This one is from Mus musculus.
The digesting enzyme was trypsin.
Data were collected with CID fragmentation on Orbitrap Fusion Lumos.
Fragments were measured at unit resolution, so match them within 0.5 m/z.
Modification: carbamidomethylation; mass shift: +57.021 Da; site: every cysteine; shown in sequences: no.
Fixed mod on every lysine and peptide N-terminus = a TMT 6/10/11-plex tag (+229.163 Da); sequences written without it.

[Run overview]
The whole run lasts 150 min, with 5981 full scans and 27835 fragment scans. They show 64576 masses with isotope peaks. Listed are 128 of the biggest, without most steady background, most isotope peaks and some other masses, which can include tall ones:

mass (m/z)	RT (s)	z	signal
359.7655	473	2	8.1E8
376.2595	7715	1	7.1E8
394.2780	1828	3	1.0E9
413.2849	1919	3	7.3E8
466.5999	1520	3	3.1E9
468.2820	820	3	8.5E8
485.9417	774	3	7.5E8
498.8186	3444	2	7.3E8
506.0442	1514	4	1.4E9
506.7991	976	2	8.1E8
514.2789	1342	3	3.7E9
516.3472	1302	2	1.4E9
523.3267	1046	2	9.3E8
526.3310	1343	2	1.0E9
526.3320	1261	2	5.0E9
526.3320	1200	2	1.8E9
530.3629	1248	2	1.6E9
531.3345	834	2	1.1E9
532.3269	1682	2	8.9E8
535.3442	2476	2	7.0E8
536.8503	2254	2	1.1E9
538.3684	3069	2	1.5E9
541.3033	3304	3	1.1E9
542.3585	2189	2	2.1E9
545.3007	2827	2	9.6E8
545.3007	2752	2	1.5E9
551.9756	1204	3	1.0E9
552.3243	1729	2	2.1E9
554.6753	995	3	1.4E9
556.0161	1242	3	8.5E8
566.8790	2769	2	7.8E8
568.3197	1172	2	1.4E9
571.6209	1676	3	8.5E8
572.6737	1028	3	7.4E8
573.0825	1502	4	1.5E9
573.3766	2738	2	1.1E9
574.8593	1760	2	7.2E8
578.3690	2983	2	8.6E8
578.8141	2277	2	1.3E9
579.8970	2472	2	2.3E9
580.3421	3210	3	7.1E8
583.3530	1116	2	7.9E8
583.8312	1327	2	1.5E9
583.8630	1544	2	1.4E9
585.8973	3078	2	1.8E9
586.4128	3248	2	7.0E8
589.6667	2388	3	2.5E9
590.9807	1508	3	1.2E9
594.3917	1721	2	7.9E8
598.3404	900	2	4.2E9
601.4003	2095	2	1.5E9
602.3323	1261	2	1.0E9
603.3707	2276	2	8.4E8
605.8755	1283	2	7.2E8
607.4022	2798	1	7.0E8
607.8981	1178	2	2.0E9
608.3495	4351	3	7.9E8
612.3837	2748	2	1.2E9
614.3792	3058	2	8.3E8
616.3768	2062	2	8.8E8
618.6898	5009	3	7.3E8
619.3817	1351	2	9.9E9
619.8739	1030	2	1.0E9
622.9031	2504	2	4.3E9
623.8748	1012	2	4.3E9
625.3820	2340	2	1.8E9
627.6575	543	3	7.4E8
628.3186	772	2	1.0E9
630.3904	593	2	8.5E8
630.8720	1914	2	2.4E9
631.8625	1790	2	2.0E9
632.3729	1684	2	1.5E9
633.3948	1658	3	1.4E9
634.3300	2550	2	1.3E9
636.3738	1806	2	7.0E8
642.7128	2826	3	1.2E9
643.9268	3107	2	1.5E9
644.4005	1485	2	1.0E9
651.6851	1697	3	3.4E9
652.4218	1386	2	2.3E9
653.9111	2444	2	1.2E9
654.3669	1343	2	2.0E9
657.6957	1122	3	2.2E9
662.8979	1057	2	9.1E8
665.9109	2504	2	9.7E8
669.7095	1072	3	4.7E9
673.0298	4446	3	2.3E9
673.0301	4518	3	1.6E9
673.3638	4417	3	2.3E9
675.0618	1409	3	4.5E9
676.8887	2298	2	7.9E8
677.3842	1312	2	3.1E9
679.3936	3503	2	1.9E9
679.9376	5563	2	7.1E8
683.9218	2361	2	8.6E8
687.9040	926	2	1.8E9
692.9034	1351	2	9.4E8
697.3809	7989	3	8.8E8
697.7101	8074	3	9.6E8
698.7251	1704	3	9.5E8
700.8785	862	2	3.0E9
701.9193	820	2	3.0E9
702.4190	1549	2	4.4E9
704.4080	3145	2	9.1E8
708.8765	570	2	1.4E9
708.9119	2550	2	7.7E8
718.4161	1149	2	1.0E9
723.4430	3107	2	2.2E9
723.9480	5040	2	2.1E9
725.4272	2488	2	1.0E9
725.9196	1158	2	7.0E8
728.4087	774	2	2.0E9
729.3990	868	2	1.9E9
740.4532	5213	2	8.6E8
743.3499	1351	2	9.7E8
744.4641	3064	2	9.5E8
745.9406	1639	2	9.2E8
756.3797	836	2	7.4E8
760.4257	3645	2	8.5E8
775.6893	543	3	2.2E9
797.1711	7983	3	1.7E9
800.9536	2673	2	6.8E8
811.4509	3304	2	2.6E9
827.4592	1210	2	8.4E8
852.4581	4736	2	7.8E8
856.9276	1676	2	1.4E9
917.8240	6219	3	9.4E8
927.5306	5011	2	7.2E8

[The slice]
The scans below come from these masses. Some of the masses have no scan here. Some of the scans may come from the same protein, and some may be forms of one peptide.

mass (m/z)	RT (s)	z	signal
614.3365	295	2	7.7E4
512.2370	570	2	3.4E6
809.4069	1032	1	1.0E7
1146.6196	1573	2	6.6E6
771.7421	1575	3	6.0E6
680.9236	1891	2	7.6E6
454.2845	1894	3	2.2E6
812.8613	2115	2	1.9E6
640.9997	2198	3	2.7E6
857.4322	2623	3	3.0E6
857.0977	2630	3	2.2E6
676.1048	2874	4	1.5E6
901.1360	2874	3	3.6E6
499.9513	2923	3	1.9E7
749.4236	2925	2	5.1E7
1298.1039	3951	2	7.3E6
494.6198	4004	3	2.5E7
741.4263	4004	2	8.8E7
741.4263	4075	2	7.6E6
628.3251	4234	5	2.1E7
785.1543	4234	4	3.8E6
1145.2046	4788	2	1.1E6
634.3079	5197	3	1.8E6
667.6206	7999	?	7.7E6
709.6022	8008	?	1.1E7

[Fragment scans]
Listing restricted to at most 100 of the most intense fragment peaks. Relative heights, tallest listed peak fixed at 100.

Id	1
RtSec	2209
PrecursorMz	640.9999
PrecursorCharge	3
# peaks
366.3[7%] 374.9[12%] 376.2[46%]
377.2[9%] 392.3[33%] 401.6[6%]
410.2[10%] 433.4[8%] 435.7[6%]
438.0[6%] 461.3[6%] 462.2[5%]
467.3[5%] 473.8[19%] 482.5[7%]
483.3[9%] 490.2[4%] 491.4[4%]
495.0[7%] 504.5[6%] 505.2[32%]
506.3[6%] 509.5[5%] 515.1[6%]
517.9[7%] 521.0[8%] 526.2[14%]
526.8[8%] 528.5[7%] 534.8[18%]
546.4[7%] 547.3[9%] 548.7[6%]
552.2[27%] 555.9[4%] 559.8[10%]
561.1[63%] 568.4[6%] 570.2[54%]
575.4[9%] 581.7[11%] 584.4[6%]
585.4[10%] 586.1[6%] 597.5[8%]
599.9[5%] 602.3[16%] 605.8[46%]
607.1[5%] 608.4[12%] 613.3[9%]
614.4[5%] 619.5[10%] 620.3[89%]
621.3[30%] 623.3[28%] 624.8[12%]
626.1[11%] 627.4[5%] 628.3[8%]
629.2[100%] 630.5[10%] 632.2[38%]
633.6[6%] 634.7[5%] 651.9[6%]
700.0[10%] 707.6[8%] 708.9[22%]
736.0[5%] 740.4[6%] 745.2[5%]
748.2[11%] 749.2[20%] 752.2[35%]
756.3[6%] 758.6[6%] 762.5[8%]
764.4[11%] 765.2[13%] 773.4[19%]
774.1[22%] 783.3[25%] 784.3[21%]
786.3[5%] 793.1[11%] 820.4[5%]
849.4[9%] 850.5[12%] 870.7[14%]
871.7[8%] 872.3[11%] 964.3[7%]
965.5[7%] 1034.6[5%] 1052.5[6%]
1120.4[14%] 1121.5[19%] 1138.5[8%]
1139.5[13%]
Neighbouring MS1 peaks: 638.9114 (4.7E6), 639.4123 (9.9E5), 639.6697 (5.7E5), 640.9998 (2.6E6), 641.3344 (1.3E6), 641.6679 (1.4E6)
Proposed peptide: LLEYTDSSYDEK
Confidence: 0.99
Other candidates: none in contention
Protein: Glutathione S-transferase Mu 1 (Gstm1, P10649)
Assigned peaks: 376.2 -> y1+, 377.2 -> y1+ M+1, 392.3 -> y4++, 473.8 -> b6-H2O++, 505.2 -> y2+, 506.3 -> y2+ M+1, 526.2 -> b7++, 570.2 -> b8++, 585.4 -> b3+, 602.3 -> y3-H2O+, 620.3 -> y3+, 621.3 -> y3+ M+1, 708.9 -> b10++, 764.4 -> b11-H2O++, 773.4 -> b11++, 783.3 -> y4+, 849.4 -> b5+, 1138.5 -> b8+

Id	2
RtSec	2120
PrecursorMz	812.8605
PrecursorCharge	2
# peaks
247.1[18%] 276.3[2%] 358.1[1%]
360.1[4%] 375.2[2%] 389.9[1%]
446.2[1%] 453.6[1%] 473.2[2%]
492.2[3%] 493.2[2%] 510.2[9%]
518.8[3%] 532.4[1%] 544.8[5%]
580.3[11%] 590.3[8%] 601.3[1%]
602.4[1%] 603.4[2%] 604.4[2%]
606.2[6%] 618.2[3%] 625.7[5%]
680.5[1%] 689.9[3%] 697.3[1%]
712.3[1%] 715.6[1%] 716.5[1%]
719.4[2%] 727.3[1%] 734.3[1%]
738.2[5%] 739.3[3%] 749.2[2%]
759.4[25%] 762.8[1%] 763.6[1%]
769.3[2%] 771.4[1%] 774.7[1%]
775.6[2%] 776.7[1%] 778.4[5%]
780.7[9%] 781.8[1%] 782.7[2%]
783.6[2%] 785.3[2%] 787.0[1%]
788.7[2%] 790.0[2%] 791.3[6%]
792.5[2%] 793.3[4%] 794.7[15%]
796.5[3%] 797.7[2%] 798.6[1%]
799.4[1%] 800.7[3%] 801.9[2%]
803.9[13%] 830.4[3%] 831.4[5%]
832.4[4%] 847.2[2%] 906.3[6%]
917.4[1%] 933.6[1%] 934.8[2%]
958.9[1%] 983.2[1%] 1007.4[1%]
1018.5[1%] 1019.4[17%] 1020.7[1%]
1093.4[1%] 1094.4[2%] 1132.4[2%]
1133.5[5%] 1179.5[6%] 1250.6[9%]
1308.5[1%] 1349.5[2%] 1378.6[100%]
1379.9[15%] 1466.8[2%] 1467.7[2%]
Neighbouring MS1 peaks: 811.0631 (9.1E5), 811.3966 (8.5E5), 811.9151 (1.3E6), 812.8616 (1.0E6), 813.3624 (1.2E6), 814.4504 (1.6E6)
Proposed peptide: DCLCQLCAQPM
Confidence: 0.99
Other candidates: none in contention
Protein: Actin-binding LIM protein 1 (Ablim1, Q8K4G5)
Assigned peaks: 247.1 -> y2+, 375.2 -> y3+, 590.3 -> a3+, 606.2 -> y5+, 618.2 -> b3+, 778.4 -> b4+, 803.9 -> parent-H2O++, 830.4 -> y7-NH3+, 906.3 -> b5+, 1019.4 -> b6+, 1179.5 -> b7+, 1250.6 -> b8+, 1378.6 -> b9+

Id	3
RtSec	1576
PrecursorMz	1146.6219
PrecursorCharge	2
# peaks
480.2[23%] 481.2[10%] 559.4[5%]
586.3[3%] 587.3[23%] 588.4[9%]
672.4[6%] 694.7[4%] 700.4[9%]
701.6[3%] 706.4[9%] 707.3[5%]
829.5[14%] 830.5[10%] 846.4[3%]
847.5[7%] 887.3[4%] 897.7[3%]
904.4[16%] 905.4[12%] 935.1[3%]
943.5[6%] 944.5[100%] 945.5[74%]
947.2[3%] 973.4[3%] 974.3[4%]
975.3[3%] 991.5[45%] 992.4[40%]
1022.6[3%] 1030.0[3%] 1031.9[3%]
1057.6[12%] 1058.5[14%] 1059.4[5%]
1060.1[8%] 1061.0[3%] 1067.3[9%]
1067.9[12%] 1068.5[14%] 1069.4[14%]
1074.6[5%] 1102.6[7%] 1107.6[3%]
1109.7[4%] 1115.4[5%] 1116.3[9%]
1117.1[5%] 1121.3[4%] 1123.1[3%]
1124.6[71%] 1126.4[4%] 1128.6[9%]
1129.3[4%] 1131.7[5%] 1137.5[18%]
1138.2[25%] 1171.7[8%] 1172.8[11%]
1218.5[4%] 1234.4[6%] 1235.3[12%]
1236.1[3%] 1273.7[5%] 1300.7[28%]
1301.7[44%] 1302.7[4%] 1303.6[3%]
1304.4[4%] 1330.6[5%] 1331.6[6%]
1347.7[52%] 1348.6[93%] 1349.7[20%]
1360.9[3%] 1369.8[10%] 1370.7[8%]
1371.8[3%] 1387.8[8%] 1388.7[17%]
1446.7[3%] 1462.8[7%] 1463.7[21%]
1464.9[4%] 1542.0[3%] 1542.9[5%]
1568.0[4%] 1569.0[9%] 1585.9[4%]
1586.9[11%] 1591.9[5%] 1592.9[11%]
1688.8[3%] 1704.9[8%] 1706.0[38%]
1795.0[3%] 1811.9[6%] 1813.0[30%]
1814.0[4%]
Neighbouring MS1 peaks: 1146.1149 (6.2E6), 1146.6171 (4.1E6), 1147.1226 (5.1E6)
Proposed peptide: KLEDINESPTPEGFTR with an M+1 precursor
Confidence: 0.95
Other candidates: none in contention
Protein: Cytochrome P450 2A12 (Cyp2a12, P56593)
Assigned peaks: 480.2 -> y4+, 559.4 -> a1+, 587.3 -> b1+, 588.4 -> b1+ M+1, 700.4 -> b2+, 701.6 -> b2+ M+1, 706.4 -> y6+, 707.3 -> y6+ M+1, 829.5 -> b3+, 887.3 -> y8-NH3+, 904.4 -> y8+, 905.4 -> y8+ M+1, 944.5 -> b4+, 945.5 -> b4+ M+1, 973.4 -> y9-H2O+, 974.3 -> y9-NH3+, 975.3 -> y9-NH3+ M+1, 991.5 -> y9+, 1057.6 -> b5+, 1171.7 -> b6+, 1234.4 -> y11+, 1300.7 -> b7+, 1330.6 -> y12-NH3+, 1347.7 -> y12+, 1369.8 -> b8-H2O+, 1387.8 -> b8+, 1585.9 -> b10+, 1704.9 -> y15+, 1795.0 -> b12-NH3+, 1811.9 -> b12+

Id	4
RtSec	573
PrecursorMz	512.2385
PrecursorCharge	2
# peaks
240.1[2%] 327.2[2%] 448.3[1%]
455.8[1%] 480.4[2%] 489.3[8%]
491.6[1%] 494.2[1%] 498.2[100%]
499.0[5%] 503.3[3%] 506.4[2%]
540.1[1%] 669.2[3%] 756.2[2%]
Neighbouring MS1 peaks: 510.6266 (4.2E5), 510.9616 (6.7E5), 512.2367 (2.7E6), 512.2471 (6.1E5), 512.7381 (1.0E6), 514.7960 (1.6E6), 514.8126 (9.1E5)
Proposed peptide: unassigned

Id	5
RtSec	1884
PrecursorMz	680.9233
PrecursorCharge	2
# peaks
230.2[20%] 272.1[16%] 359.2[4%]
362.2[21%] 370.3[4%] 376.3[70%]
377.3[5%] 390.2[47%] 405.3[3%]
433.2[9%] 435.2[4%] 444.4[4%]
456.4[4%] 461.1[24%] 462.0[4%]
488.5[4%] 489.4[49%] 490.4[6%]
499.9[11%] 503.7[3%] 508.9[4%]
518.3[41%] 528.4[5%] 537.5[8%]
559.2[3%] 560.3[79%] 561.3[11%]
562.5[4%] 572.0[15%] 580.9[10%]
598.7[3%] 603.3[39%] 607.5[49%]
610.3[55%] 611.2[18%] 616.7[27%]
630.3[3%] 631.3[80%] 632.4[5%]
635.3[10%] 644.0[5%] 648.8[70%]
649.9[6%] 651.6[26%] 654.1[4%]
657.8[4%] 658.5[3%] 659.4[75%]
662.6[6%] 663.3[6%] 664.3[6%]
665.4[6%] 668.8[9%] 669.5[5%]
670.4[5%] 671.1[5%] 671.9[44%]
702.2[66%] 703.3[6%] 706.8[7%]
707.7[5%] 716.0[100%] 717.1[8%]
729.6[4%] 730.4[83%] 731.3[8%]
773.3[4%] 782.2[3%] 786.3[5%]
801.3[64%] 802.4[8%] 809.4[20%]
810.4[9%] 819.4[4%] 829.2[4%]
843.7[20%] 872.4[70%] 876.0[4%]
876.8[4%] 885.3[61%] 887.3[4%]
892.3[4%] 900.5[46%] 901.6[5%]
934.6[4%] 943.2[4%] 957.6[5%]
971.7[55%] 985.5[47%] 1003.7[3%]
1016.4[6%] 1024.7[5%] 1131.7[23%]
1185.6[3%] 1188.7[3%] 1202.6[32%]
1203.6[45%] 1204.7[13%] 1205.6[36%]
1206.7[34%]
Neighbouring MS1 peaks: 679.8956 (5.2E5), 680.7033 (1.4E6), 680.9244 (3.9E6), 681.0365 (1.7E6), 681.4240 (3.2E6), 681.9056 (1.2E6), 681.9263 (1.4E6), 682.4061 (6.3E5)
Proposed peptide: CAGIAVAIK
Confidence: 0.99
Other candidates: none in contention
Protein: 3-hydroxyacyl-CoA dehydrogenase type-2 (Hsd17b10, O08756)
Assigned peaks: 359.2 -> y1-NH3+, 362.2 -> a1+, 376.3 -> y1+, 377.3 -> y1+ M+1, 390.2 -> b1+, 433.2 -> a2+, 461.1 -> b2+, 462.0 -> b2+ M+1, 489.4 -> y2+, 518.3 -> b3+, 560.3 -> y3+, 561.3 -> y3+ M+1, 631.3 -> b4+, 632.4 -> b4+ M+1, 659.4 -> y4+, 671.9 -> parent-H2O++, 702.2 -> b5+, 703.3 -> b5+ M+1, 730.4 -> y5+, 731.3 -> y5+ M+1, 801.3 -> b6+, 802.4 -> b6+ M+1, 843.7 -> y6+, 872.4 -> b7+, 900.5 -> y7+, 901.6 -> y7+ M+1, 971.7 -> y8+, 985.5 -> b8+

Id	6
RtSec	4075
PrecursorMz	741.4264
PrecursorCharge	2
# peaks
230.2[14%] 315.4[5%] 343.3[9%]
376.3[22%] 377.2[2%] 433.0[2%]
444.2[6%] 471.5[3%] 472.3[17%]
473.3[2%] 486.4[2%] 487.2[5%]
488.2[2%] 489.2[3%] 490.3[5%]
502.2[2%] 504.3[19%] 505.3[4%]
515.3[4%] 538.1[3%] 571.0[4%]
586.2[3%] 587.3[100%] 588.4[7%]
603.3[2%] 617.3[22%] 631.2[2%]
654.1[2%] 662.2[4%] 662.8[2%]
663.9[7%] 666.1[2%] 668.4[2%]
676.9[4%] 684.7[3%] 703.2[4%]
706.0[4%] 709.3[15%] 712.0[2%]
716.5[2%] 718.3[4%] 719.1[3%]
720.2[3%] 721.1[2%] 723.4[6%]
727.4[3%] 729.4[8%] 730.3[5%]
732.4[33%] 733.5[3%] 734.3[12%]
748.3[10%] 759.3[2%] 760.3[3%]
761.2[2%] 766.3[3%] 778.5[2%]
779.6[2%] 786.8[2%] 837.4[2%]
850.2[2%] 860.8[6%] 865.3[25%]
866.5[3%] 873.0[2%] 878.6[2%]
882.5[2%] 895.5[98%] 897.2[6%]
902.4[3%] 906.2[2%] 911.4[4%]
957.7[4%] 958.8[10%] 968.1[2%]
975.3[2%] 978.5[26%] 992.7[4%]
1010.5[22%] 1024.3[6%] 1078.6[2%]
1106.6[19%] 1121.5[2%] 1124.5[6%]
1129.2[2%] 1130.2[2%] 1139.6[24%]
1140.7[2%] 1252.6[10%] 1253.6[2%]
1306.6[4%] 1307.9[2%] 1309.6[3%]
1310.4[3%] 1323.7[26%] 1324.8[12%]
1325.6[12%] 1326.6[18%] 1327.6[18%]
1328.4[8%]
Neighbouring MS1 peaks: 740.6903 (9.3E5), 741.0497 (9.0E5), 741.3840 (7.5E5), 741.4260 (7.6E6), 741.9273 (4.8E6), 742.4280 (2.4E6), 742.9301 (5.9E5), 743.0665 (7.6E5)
Proposed peptide: LEDFMIQK
Confidence: 0.99
Other candidates: none in contention
Protein: Cytochrome P450 2A12 (Cyp2a12, P56593)
Assigned peaks: 315.4 -> a1+, 343.3 -> b1+, 376.3 -> y1+, 377.2 -> y1+ M+1, 444.2 -> a2+, 472.3 -> b2+, 473.3 -> b2+ M+1, 487.2 -> y2-NH3+, 488.2 -> y2-NH3+ M+1, 504.3 -> y2+, 505.3 -> y2+ M+1, 587.3 -> b3+, 588.4 -> b3+ M+1, 617.3 -> y3+, 732.4 -> parent-H2O++, 734.3 -> b4+, 748.3 -> y4+, 865.3 -> b5+, 895.5 -> y5+, 978.5 -> b6+, 1010.5 -> y6+, 1106.6 -> b7+, 1121.5 -> y7-H2O+, 1139.6 -> y7+, 1140.7 -> y7+ M+1

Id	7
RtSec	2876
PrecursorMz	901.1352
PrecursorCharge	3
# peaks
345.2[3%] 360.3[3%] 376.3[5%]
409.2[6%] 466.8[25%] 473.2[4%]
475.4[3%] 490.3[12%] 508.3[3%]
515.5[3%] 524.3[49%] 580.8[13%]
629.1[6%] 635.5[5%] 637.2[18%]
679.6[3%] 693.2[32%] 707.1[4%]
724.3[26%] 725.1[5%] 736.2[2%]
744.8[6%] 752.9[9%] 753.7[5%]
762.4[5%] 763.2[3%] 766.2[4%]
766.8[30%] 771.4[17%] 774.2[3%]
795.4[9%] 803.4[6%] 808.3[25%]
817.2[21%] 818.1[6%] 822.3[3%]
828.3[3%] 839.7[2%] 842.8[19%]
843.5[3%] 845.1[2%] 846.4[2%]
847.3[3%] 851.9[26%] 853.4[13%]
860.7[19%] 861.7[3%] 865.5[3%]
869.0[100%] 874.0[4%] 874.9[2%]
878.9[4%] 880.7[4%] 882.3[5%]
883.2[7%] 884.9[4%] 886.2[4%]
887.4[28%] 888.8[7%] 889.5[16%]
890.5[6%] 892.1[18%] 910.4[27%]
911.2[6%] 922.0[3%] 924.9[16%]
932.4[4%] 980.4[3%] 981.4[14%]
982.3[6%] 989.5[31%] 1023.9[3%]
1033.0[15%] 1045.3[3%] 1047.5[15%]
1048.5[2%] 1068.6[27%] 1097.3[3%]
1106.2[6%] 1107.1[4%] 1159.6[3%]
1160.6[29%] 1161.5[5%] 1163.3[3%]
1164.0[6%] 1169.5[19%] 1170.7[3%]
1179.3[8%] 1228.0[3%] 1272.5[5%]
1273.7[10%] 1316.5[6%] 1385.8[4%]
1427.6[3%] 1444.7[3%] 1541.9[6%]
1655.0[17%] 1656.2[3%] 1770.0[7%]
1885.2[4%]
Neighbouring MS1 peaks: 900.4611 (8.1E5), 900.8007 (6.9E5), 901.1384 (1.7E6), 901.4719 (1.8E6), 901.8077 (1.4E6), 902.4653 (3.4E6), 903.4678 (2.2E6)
Proposed peptide: DKDDDLPQFTSAGESFNK
Confidence: 0.99
Other candidates: none in contention
Protein: Cytosol aminopeptidase (Lap3, Q9CPY7)
Assigned peaks: 345.2 -> b1+, 376.3 -> y1+, 409.2 -> b3++, 466.8 -> b4++, 473.2 -> y2-NH3+, 490.3 -> y2+, 524.3 -> b5++, 580.8 -> b6++, 637.2 -> y3+, 693.2 -> b8++, 724.3 -> y4+, 766.8 -> b9++, 771.4 -> y12++, 808.3 -> b10-H2O++, 817.2 -> b3+ or b10++, 851.9 -> b11-H2O++, 853.4 -> y5+, 860.7 -> b11++, 887.4 -> b12-H2O++, 910.4 -> y6+, 911.2 -> y6+ M+1, 924.9 -> b13++, 932.4 -> b4+, 981.4 -> y7+, 982.3 -> y7+ M+1, 989.5 -> b14++, 1033.0 -> b15++, 1047.5 -> b5+, 1048.5 -> b5+ M+1, 1068.6 -> y8+, 1160.6 -> b6+, 1161.5 -> b6+ M+1, 1169.5 -> y9+, 1170.7 -> y9+ M+1, 1179.3 -> y17++, 1316.5 -> y10+, 1385.8 -> b8+, 1444.7 -> y11+, 1770.0 -> y14+

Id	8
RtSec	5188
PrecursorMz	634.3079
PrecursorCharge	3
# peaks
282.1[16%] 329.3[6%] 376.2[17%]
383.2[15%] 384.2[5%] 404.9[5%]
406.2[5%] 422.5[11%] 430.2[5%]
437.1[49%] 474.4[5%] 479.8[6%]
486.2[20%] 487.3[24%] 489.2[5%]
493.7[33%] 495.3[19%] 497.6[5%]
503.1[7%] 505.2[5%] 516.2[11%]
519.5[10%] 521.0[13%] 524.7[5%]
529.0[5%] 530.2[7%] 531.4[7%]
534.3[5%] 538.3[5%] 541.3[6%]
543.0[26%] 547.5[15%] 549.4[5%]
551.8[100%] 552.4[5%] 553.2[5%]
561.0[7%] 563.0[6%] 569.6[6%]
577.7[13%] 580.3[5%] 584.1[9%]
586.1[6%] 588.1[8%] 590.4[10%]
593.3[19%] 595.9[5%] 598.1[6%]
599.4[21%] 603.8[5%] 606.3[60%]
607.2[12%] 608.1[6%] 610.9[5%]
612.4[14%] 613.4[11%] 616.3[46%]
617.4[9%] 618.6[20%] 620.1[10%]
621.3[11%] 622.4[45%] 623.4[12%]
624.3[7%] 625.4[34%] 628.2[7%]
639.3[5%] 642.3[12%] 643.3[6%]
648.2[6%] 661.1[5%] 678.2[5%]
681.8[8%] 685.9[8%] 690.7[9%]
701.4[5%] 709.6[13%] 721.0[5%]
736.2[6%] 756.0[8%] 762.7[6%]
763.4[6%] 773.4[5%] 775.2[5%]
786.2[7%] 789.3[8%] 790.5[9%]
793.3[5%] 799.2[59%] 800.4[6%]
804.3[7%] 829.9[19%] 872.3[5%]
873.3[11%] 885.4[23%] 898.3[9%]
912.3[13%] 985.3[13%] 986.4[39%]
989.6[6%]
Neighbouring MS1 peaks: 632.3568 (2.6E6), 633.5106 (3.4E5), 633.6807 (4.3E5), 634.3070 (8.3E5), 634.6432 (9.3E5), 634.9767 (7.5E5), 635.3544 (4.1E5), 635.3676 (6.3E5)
Proposed peptide: FAASPTGQLYDMFHS
Confidence: 0.99
Other candidates: none in contention
Protein: Cytochrome P450 2A12 (Cyp2a12, P56593)
Assigned peaks: 422.5 -> b7-H2O++, 495.3 -> b8++, 519.5 -> b3+, 521.0 -> y8++ or y4+, 543.0 -> b9-H2O++, 551.8 -> b9++, 606.3 -> b4+, 607.2 -> b4+ M+1, 690.7 -> b11++, 799.2 -> y6+, 800.4 -> y6+ M+1, 804.3 -> b6+, 829.9 -> b13++, 912.3 -> y7+, 989.6 -> b8+

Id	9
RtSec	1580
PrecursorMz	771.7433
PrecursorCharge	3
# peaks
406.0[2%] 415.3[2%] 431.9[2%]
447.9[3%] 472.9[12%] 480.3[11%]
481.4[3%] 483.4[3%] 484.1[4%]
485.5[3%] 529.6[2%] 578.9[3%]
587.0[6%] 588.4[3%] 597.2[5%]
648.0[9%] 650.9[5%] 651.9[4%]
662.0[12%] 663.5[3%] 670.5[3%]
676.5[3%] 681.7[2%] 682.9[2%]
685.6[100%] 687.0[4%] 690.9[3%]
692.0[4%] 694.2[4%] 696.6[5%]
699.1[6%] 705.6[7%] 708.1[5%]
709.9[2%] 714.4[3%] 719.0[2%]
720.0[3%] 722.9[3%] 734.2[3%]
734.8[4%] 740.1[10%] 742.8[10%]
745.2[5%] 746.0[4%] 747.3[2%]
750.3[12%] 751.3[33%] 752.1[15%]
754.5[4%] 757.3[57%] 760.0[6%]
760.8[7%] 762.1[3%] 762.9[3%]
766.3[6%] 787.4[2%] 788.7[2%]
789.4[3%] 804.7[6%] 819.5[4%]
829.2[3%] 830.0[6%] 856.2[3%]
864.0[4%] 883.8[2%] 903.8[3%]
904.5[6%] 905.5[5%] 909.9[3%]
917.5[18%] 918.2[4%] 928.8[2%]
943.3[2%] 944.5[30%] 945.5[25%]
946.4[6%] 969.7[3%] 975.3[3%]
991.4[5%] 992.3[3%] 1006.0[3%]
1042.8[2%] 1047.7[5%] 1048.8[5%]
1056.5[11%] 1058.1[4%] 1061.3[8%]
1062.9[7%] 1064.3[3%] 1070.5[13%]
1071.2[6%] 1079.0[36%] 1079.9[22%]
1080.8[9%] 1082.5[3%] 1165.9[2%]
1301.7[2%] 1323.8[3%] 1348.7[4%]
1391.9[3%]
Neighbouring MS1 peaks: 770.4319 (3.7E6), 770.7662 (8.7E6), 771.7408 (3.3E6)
Proposed peptide: not identified

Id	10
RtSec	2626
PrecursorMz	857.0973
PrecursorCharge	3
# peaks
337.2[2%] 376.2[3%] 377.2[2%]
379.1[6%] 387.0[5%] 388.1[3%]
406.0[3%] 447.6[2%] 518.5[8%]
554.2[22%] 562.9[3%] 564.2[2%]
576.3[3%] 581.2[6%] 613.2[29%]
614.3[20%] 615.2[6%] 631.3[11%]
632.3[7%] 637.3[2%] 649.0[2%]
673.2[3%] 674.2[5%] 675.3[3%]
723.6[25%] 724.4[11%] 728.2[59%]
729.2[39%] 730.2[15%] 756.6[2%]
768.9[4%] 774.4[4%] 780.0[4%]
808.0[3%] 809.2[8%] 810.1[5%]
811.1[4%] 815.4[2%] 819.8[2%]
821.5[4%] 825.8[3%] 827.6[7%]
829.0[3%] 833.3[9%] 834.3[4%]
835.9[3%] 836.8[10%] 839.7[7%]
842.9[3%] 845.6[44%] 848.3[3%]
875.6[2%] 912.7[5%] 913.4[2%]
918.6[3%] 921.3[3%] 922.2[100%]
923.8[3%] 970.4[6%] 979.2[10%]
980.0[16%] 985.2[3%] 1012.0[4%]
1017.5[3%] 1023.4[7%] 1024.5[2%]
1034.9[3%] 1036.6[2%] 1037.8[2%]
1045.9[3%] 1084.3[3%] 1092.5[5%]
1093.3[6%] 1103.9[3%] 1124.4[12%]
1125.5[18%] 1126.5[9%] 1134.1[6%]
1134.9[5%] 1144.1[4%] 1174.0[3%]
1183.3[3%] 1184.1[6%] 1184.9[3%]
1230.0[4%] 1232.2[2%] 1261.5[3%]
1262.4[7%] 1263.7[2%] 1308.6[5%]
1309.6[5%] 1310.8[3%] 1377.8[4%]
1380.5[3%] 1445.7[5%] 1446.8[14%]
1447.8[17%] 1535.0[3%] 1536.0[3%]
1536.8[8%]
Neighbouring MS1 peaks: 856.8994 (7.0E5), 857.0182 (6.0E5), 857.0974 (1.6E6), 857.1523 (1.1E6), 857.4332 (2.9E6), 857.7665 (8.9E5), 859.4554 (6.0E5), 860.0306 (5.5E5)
Proposed peptide: SPWQPPTTPSPEPEPVPEPDR
Confidence: 0.99
Other candidates: none in contention
Protein: Protein-glutamine gamma-glutamyltransferase K (Tgm1, A0A0R4J293)
Assigned peaks: 387.0 -> y3+, 613.2 -> y5+, 631.3 -> y11++, 723.6 -> y13++, 728.2 -> b4+, 809.2 -> y7+, 810.1 -> y7+ M+1, 922.2 -> b6+, 979.2 -> b16++, 1023.4 -> b7+, 1024.5 -> b7+ M+1, 1124.4 -> b8+, 1261.5 -> y11+, 1308.6 -> b10+, 1309.6 -> b10+ M+1

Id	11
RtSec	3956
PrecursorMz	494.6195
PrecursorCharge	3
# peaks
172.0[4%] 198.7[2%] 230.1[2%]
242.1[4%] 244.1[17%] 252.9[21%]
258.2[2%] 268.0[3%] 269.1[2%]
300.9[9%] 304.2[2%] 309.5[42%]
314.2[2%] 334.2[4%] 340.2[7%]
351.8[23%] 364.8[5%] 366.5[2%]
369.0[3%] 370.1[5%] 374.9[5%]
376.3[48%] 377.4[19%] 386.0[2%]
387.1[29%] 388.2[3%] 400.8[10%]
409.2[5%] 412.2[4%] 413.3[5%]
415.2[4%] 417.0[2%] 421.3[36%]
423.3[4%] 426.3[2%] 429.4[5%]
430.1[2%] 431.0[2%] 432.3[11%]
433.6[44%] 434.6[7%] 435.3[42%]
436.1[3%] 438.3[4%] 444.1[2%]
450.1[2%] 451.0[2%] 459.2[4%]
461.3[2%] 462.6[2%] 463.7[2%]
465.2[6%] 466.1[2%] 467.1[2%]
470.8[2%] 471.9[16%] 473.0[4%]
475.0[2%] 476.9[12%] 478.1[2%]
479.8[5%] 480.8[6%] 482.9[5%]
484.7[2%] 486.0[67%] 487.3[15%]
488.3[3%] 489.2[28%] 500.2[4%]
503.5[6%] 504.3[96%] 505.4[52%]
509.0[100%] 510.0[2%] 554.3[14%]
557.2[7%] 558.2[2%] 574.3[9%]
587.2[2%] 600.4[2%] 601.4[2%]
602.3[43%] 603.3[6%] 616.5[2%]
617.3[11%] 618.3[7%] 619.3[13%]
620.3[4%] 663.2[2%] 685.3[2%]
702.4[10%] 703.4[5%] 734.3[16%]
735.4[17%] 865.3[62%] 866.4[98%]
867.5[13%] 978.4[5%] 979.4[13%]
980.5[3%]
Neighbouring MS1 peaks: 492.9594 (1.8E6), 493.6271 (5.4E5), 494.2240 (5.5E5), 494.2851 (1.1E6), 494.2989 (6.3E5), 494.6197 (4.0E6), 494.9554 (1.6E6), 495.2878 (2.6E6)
The same neutral mass as scan 6, at another charge, but 2 min earlier. Shared peaks include that scan's b3+, b4+, b5+, b6+, y1+, y2+ and y3+.
Proposed peptide: LEDFMIQK
Confidence: 0.95
Other candidates: none in contention
Protein: Cytochrome P450 2A12 (Cyp2a12, P56593)
Assigned peaks: 376.3 -> y1+, 433.6 -> b5++, 504.3 -> y2+, 554.3 -> b7++, 587.2 -> b3+, 617.3 -> y3+, 734.3 -> b4+, 865.3 -> b5+, 978.4 -> b6+

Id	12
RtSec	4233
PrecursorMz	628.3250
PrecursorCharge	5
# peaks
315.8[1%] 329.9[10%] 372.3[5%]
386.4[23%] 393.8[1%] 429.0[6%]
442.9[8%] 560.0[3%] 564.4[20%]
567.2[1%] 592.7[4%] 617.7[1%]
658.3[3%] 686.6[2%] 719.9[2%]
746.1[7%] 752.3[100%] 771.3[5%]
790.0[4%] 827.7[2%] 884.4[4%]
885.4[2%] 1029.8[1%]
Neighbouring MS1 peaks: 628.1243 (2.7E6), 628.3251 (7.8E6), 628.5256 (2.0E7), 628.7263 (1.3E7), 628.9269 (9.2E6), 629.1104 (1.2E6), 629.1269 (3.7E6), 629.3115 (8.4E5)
Proposed peptide: HYQIIPVEDDGELFHTLDDGHTK
Confidence: 0.90
Other candidates: none in contention
Protein: Growth factor receptor-bound protein 14 (Grb14, Q9JLM9)
Assigned peaks: 329.9 -> b3++, 386.4 -> b4++, 442.9 -> b5++, 658.3 -> b3+, 719.9 -> y17+++, 752.3 -> y18+++, 771.3 -> b4+, 790.0 -> y19+++

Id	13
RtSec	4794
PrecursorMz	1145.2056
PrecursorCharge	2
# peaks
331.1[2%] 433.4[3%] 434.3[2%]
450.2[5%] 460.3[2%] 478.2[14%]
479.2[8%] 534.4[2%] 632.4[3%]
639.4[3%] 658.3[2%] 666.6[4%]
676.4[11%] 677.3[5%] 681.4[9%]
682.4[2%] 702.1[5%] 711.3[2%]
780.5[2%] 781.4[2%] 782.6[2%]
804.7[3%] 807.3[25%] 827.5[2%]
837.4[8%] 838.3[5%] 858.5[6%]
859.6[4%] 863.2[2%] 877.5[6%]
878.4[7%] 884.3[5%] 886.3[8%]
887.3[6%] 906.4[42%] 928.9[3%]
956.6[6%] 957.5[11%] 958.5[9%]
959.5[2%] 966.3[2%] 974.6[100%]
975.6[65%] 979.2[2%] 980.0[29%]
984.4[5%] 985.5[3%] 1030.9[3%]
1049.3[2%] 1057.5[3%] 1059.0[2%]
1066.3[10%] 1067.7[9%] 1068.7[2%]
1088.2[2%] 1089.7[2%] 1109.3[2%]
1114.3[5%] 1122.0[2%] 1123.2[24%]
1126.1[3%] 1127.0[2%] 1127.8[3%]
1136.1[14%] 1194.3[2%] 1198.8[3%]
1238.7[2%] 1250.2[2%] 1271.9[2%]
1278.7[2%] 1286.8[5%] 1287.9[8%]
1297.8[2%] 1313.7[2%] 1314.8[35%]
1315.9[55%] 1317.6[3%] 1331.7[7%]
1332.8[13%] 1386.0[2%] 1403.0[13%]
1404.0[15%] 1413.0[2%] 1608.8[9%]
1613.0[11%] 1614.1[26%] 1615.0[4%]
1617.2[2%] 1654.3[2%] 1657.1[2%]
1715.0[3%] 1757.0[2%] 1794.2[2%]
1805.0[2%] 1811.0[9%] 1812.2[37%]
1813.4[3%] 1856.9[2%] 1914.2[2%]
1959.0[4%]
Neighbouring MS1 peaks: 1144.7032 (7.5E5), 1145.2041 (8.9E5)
Proposed peptide: TFPTPIAKPPVFTGK with an M+1 precursor
Confidence: 0.99
Other candidates: none in contention
Protein: Lipoamide acyltransferase component of branched-chain alpha-keto acid dehydrogenase complex, mitochondrial (Dbt, P53395)
Assigned peaks: 433.4 -> y2+, 450.2 -> a2+, 460.3 -> b2-H2O+, 478.2 -> b2+, 534.4 -> y3+, 666.6 -> y8++, 676.4 -> b4+, 677.3 -> b4+ M+1, 681.4 -> y4+, 682.4 -> y4+ M+1, 702.1 -> y9++, 780.5 -> y5+, 807.3 -> y11++, 858.5 -> a6+, 877.5 -> y6+, 906.4 -> y13++, 956.6 -> y7-H2O+, 957.5 -> b7+, 974.6 -> y7+, 975.6 -> y7+ M+1, 980.0 -> y14++, 1286.8 -> a8+, 1297.8 -> b8-NH3+, 1314.8 -> b8+, 1331.7 -> y8+, 1386.0 -> y9-NH3+, 1403.0 -> y9+, 1613.0 -> y11+, 1811.0 -> y13+

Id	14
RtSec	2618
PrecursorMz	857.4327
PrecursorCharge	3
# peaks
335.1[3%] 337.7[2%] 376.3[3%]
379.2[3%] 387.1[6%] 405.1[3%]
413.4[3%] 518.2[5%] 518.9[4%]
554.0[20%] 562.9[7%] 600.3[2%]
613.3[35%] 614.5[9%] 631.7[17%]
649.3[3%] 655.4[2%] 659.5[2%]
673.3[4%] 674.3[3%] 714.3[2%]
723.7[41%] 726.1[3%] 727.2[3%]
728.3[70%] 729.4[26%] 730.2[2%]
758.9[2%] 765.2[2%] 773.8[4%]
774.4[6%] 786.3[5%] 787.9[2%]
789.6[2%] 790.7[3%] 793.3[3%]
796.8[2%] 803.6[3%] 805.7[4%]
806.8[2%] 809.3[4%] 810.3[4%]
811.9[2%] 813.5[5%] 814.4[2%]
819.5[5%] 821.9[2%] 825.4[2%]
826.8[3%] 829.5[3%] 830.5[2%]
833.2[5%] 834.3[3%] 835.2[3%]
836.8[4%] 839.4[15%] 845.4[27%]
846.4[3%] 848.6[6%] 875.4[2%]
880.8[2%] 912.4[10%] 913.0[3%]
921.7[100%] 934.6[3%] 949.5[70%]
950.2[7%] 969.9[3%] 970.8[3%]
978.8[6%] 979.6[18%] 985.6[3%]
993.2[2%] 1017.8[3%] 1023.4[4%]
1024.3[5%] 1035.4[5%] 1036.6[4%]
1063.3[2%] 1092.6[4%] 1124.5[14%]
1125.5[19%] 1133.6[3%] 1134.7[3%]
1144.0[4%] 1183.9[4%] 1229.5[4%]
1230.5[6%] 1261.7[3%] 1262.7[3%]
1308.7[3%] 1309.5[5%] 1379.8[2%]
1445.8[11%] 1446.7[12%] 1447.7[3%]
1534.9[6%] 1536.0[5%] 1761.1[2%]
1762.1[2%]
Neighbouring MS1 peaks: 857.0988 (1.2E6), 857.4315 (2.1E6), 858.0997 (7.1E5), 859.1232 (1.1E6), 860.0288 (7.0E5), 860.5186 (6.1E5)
Proposed peptide: SPWQPPTTPSPEPEPVPEPDR with an M+1 precursor
Confidence: 0.99
Other candidates: none in contention
Protein: Protein-glutamine gamma-glutamyltransferase K (Tgm1, A0A0R4J293)
Assigned peaks: 387.1 -> y3+, 600.3 -> b3+, 613.3 -> y5+, 631.7 -> y11++, 723.7 -> y13++, 728.3 -> b4+, 729.4 -> b4+ M+1, 809.3 -> y7+, 825.4 -> b5+, 912.4 -> y17-H2O++, 921.7 -> y17++, 985.6 -> y18++, 1023.4 -> b7+, 1035.4 -> y9+, 1124.5 -> b8+, 1261.7 -> y11+, 1308.7 -> b10+, 1445.8 -> y13+, 1446.7 -> y13+ M+1, 1534.9 -> b12+, 1536.0 -> b12+ M+1

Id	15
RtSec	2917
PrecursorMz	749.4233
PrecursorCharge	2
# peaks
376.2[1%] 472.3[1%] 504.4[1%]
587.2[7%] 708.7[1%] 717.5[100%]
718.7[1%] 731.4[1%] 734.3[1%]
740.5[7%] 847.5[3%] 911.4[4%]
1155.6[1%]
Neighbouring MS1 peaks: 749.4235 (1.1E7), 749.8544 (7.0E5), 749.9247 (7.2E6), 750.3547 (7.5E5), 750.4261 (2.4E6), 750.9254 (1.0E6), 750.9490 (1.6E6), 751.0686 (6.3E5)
Compared with scan 6, the neutral mass is about 15.99 Da heavier. Recurring here: scan 6's b2+, b3+, b4+ and y1+. Moved by the same mass: that scan's y5+ to 911.4, y7+ to 1155.6.
Proposed peptide: LEDFM[+15.9949]IQK
Confidence: 0.90
Other candidates: none in contention
Protein: Cytochrome P450 2A12 (Cyp2a12, P56593)
Assigned peaks: 376.2 -> y1+, 472.3 -> b2+, 587.2 -> b3+, 734.3 -> b4+, 740.5 -> parent-H2O++, 911.4 -> y5+, 1155.6 -> y7+

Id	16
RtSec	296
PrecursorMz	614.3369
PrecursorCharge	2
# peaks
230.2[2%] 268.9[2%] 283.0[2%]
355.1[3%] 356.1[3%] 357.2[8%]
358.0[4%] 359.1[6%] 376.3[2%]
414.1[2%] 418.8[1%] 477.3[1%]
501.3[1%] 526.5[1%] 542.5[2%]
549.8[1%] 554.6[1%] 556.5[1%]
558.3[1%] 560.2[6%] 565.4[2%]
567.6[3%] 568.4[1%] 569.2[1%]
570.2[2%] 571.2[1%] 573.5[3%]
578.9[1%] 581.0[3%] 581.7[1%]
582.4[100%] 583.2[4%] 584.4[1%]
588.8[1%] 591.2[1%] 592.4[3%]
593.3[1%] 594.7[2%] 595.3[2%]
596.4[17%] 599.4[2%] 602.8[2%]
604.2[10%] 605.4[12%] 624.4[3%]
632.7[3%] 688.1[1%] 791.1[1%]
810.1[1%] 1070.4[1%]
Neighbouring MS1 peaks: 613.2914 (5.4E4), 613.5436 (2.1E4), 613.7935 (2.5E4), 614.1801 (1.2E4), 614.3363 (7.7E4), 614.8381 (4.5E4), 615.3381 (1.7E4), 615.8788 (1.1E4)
Proposed peptide: STADM[+15.9949]TK
Confidence: 0.60
Other candidates: none in contention
Protein: Cytosol aminopeptidase (Lap3, Q9CPY7), if the peptide is right
Assigned peaks: 376.3 -> y1+, 604.2 -> b4+, 605.4 -> parent-H2O++, 624.4 -> y3+

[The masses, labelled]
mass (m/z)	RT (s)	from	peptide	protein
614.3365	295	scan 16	STADM[+15.9949]TK (uncertain)	Lap3, if the peptide is right
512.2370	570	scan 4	unassigned	-
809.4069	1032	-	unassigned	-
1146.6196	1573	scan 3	KLEDINESPTPEGFTR with an M+1 precursor	Cyp2a12
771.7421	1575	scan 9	unassigned	-
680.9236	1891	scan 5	CAGIAVAIK	Hsd17b10
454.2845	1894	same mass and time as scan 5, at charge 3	CAGIAVAIK	Hsd17b10
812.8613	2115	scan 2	DCLCQLCAQPM	Ablim1
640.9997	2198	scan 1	LLEYTDSSYDEK	Gstm1
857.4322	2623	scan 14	SPWQPPTTPSPEPEPVPEPDR with an M+1 precursor	Tgm1
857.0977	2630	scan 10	SPWQPPTTPSPEPEPVPEPDR	Tgm1
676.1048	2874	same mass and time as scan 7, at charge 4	DKDDDLPQFTSAGESFNK	Lap3
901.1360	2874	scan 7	DKDDDLPQFTSAGESFNK	Lap3
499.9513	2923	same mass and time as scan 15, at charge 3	LEDFM[+15.9949]IQK	Cyp2a12
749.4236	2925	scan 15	LEDFM[+15.9949]IQK	Cyp2a12
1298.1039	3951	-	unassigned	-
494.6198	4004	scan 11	LEDFMIQK	Cyp2a12
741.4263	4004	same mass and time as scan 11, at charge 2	LEDFMIQK	Cyp2a12
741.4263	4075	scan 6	LEDFMIQK	Cyp2a12
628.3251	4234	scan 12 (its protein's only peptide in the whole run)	HYQIIPVEDDGELFHTLDDGHTK	Grb14 (rests on one peptide)
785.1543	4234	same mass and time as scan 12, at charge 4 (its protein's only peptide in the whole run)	HYQIIPVEDDGELFHTLDDGHTK	Grb14 (rests on one peptide)
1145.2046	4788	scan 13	TFPTPIAKPPVFTGK with an M+1 precursor	Dbt
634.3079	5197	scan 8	FAASPTGQLYDMFHS	Cyp2a12
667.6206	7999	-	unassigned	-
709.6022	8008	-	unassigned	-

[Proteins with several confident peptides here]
- Scans 3, 6, 8, 11 and 15: 3 peptides of Cytochrome P450 2A12 (Cyp2a12, P56593). These scans cover residues 210-224, 243-250 and 465-480 of its 492 residues.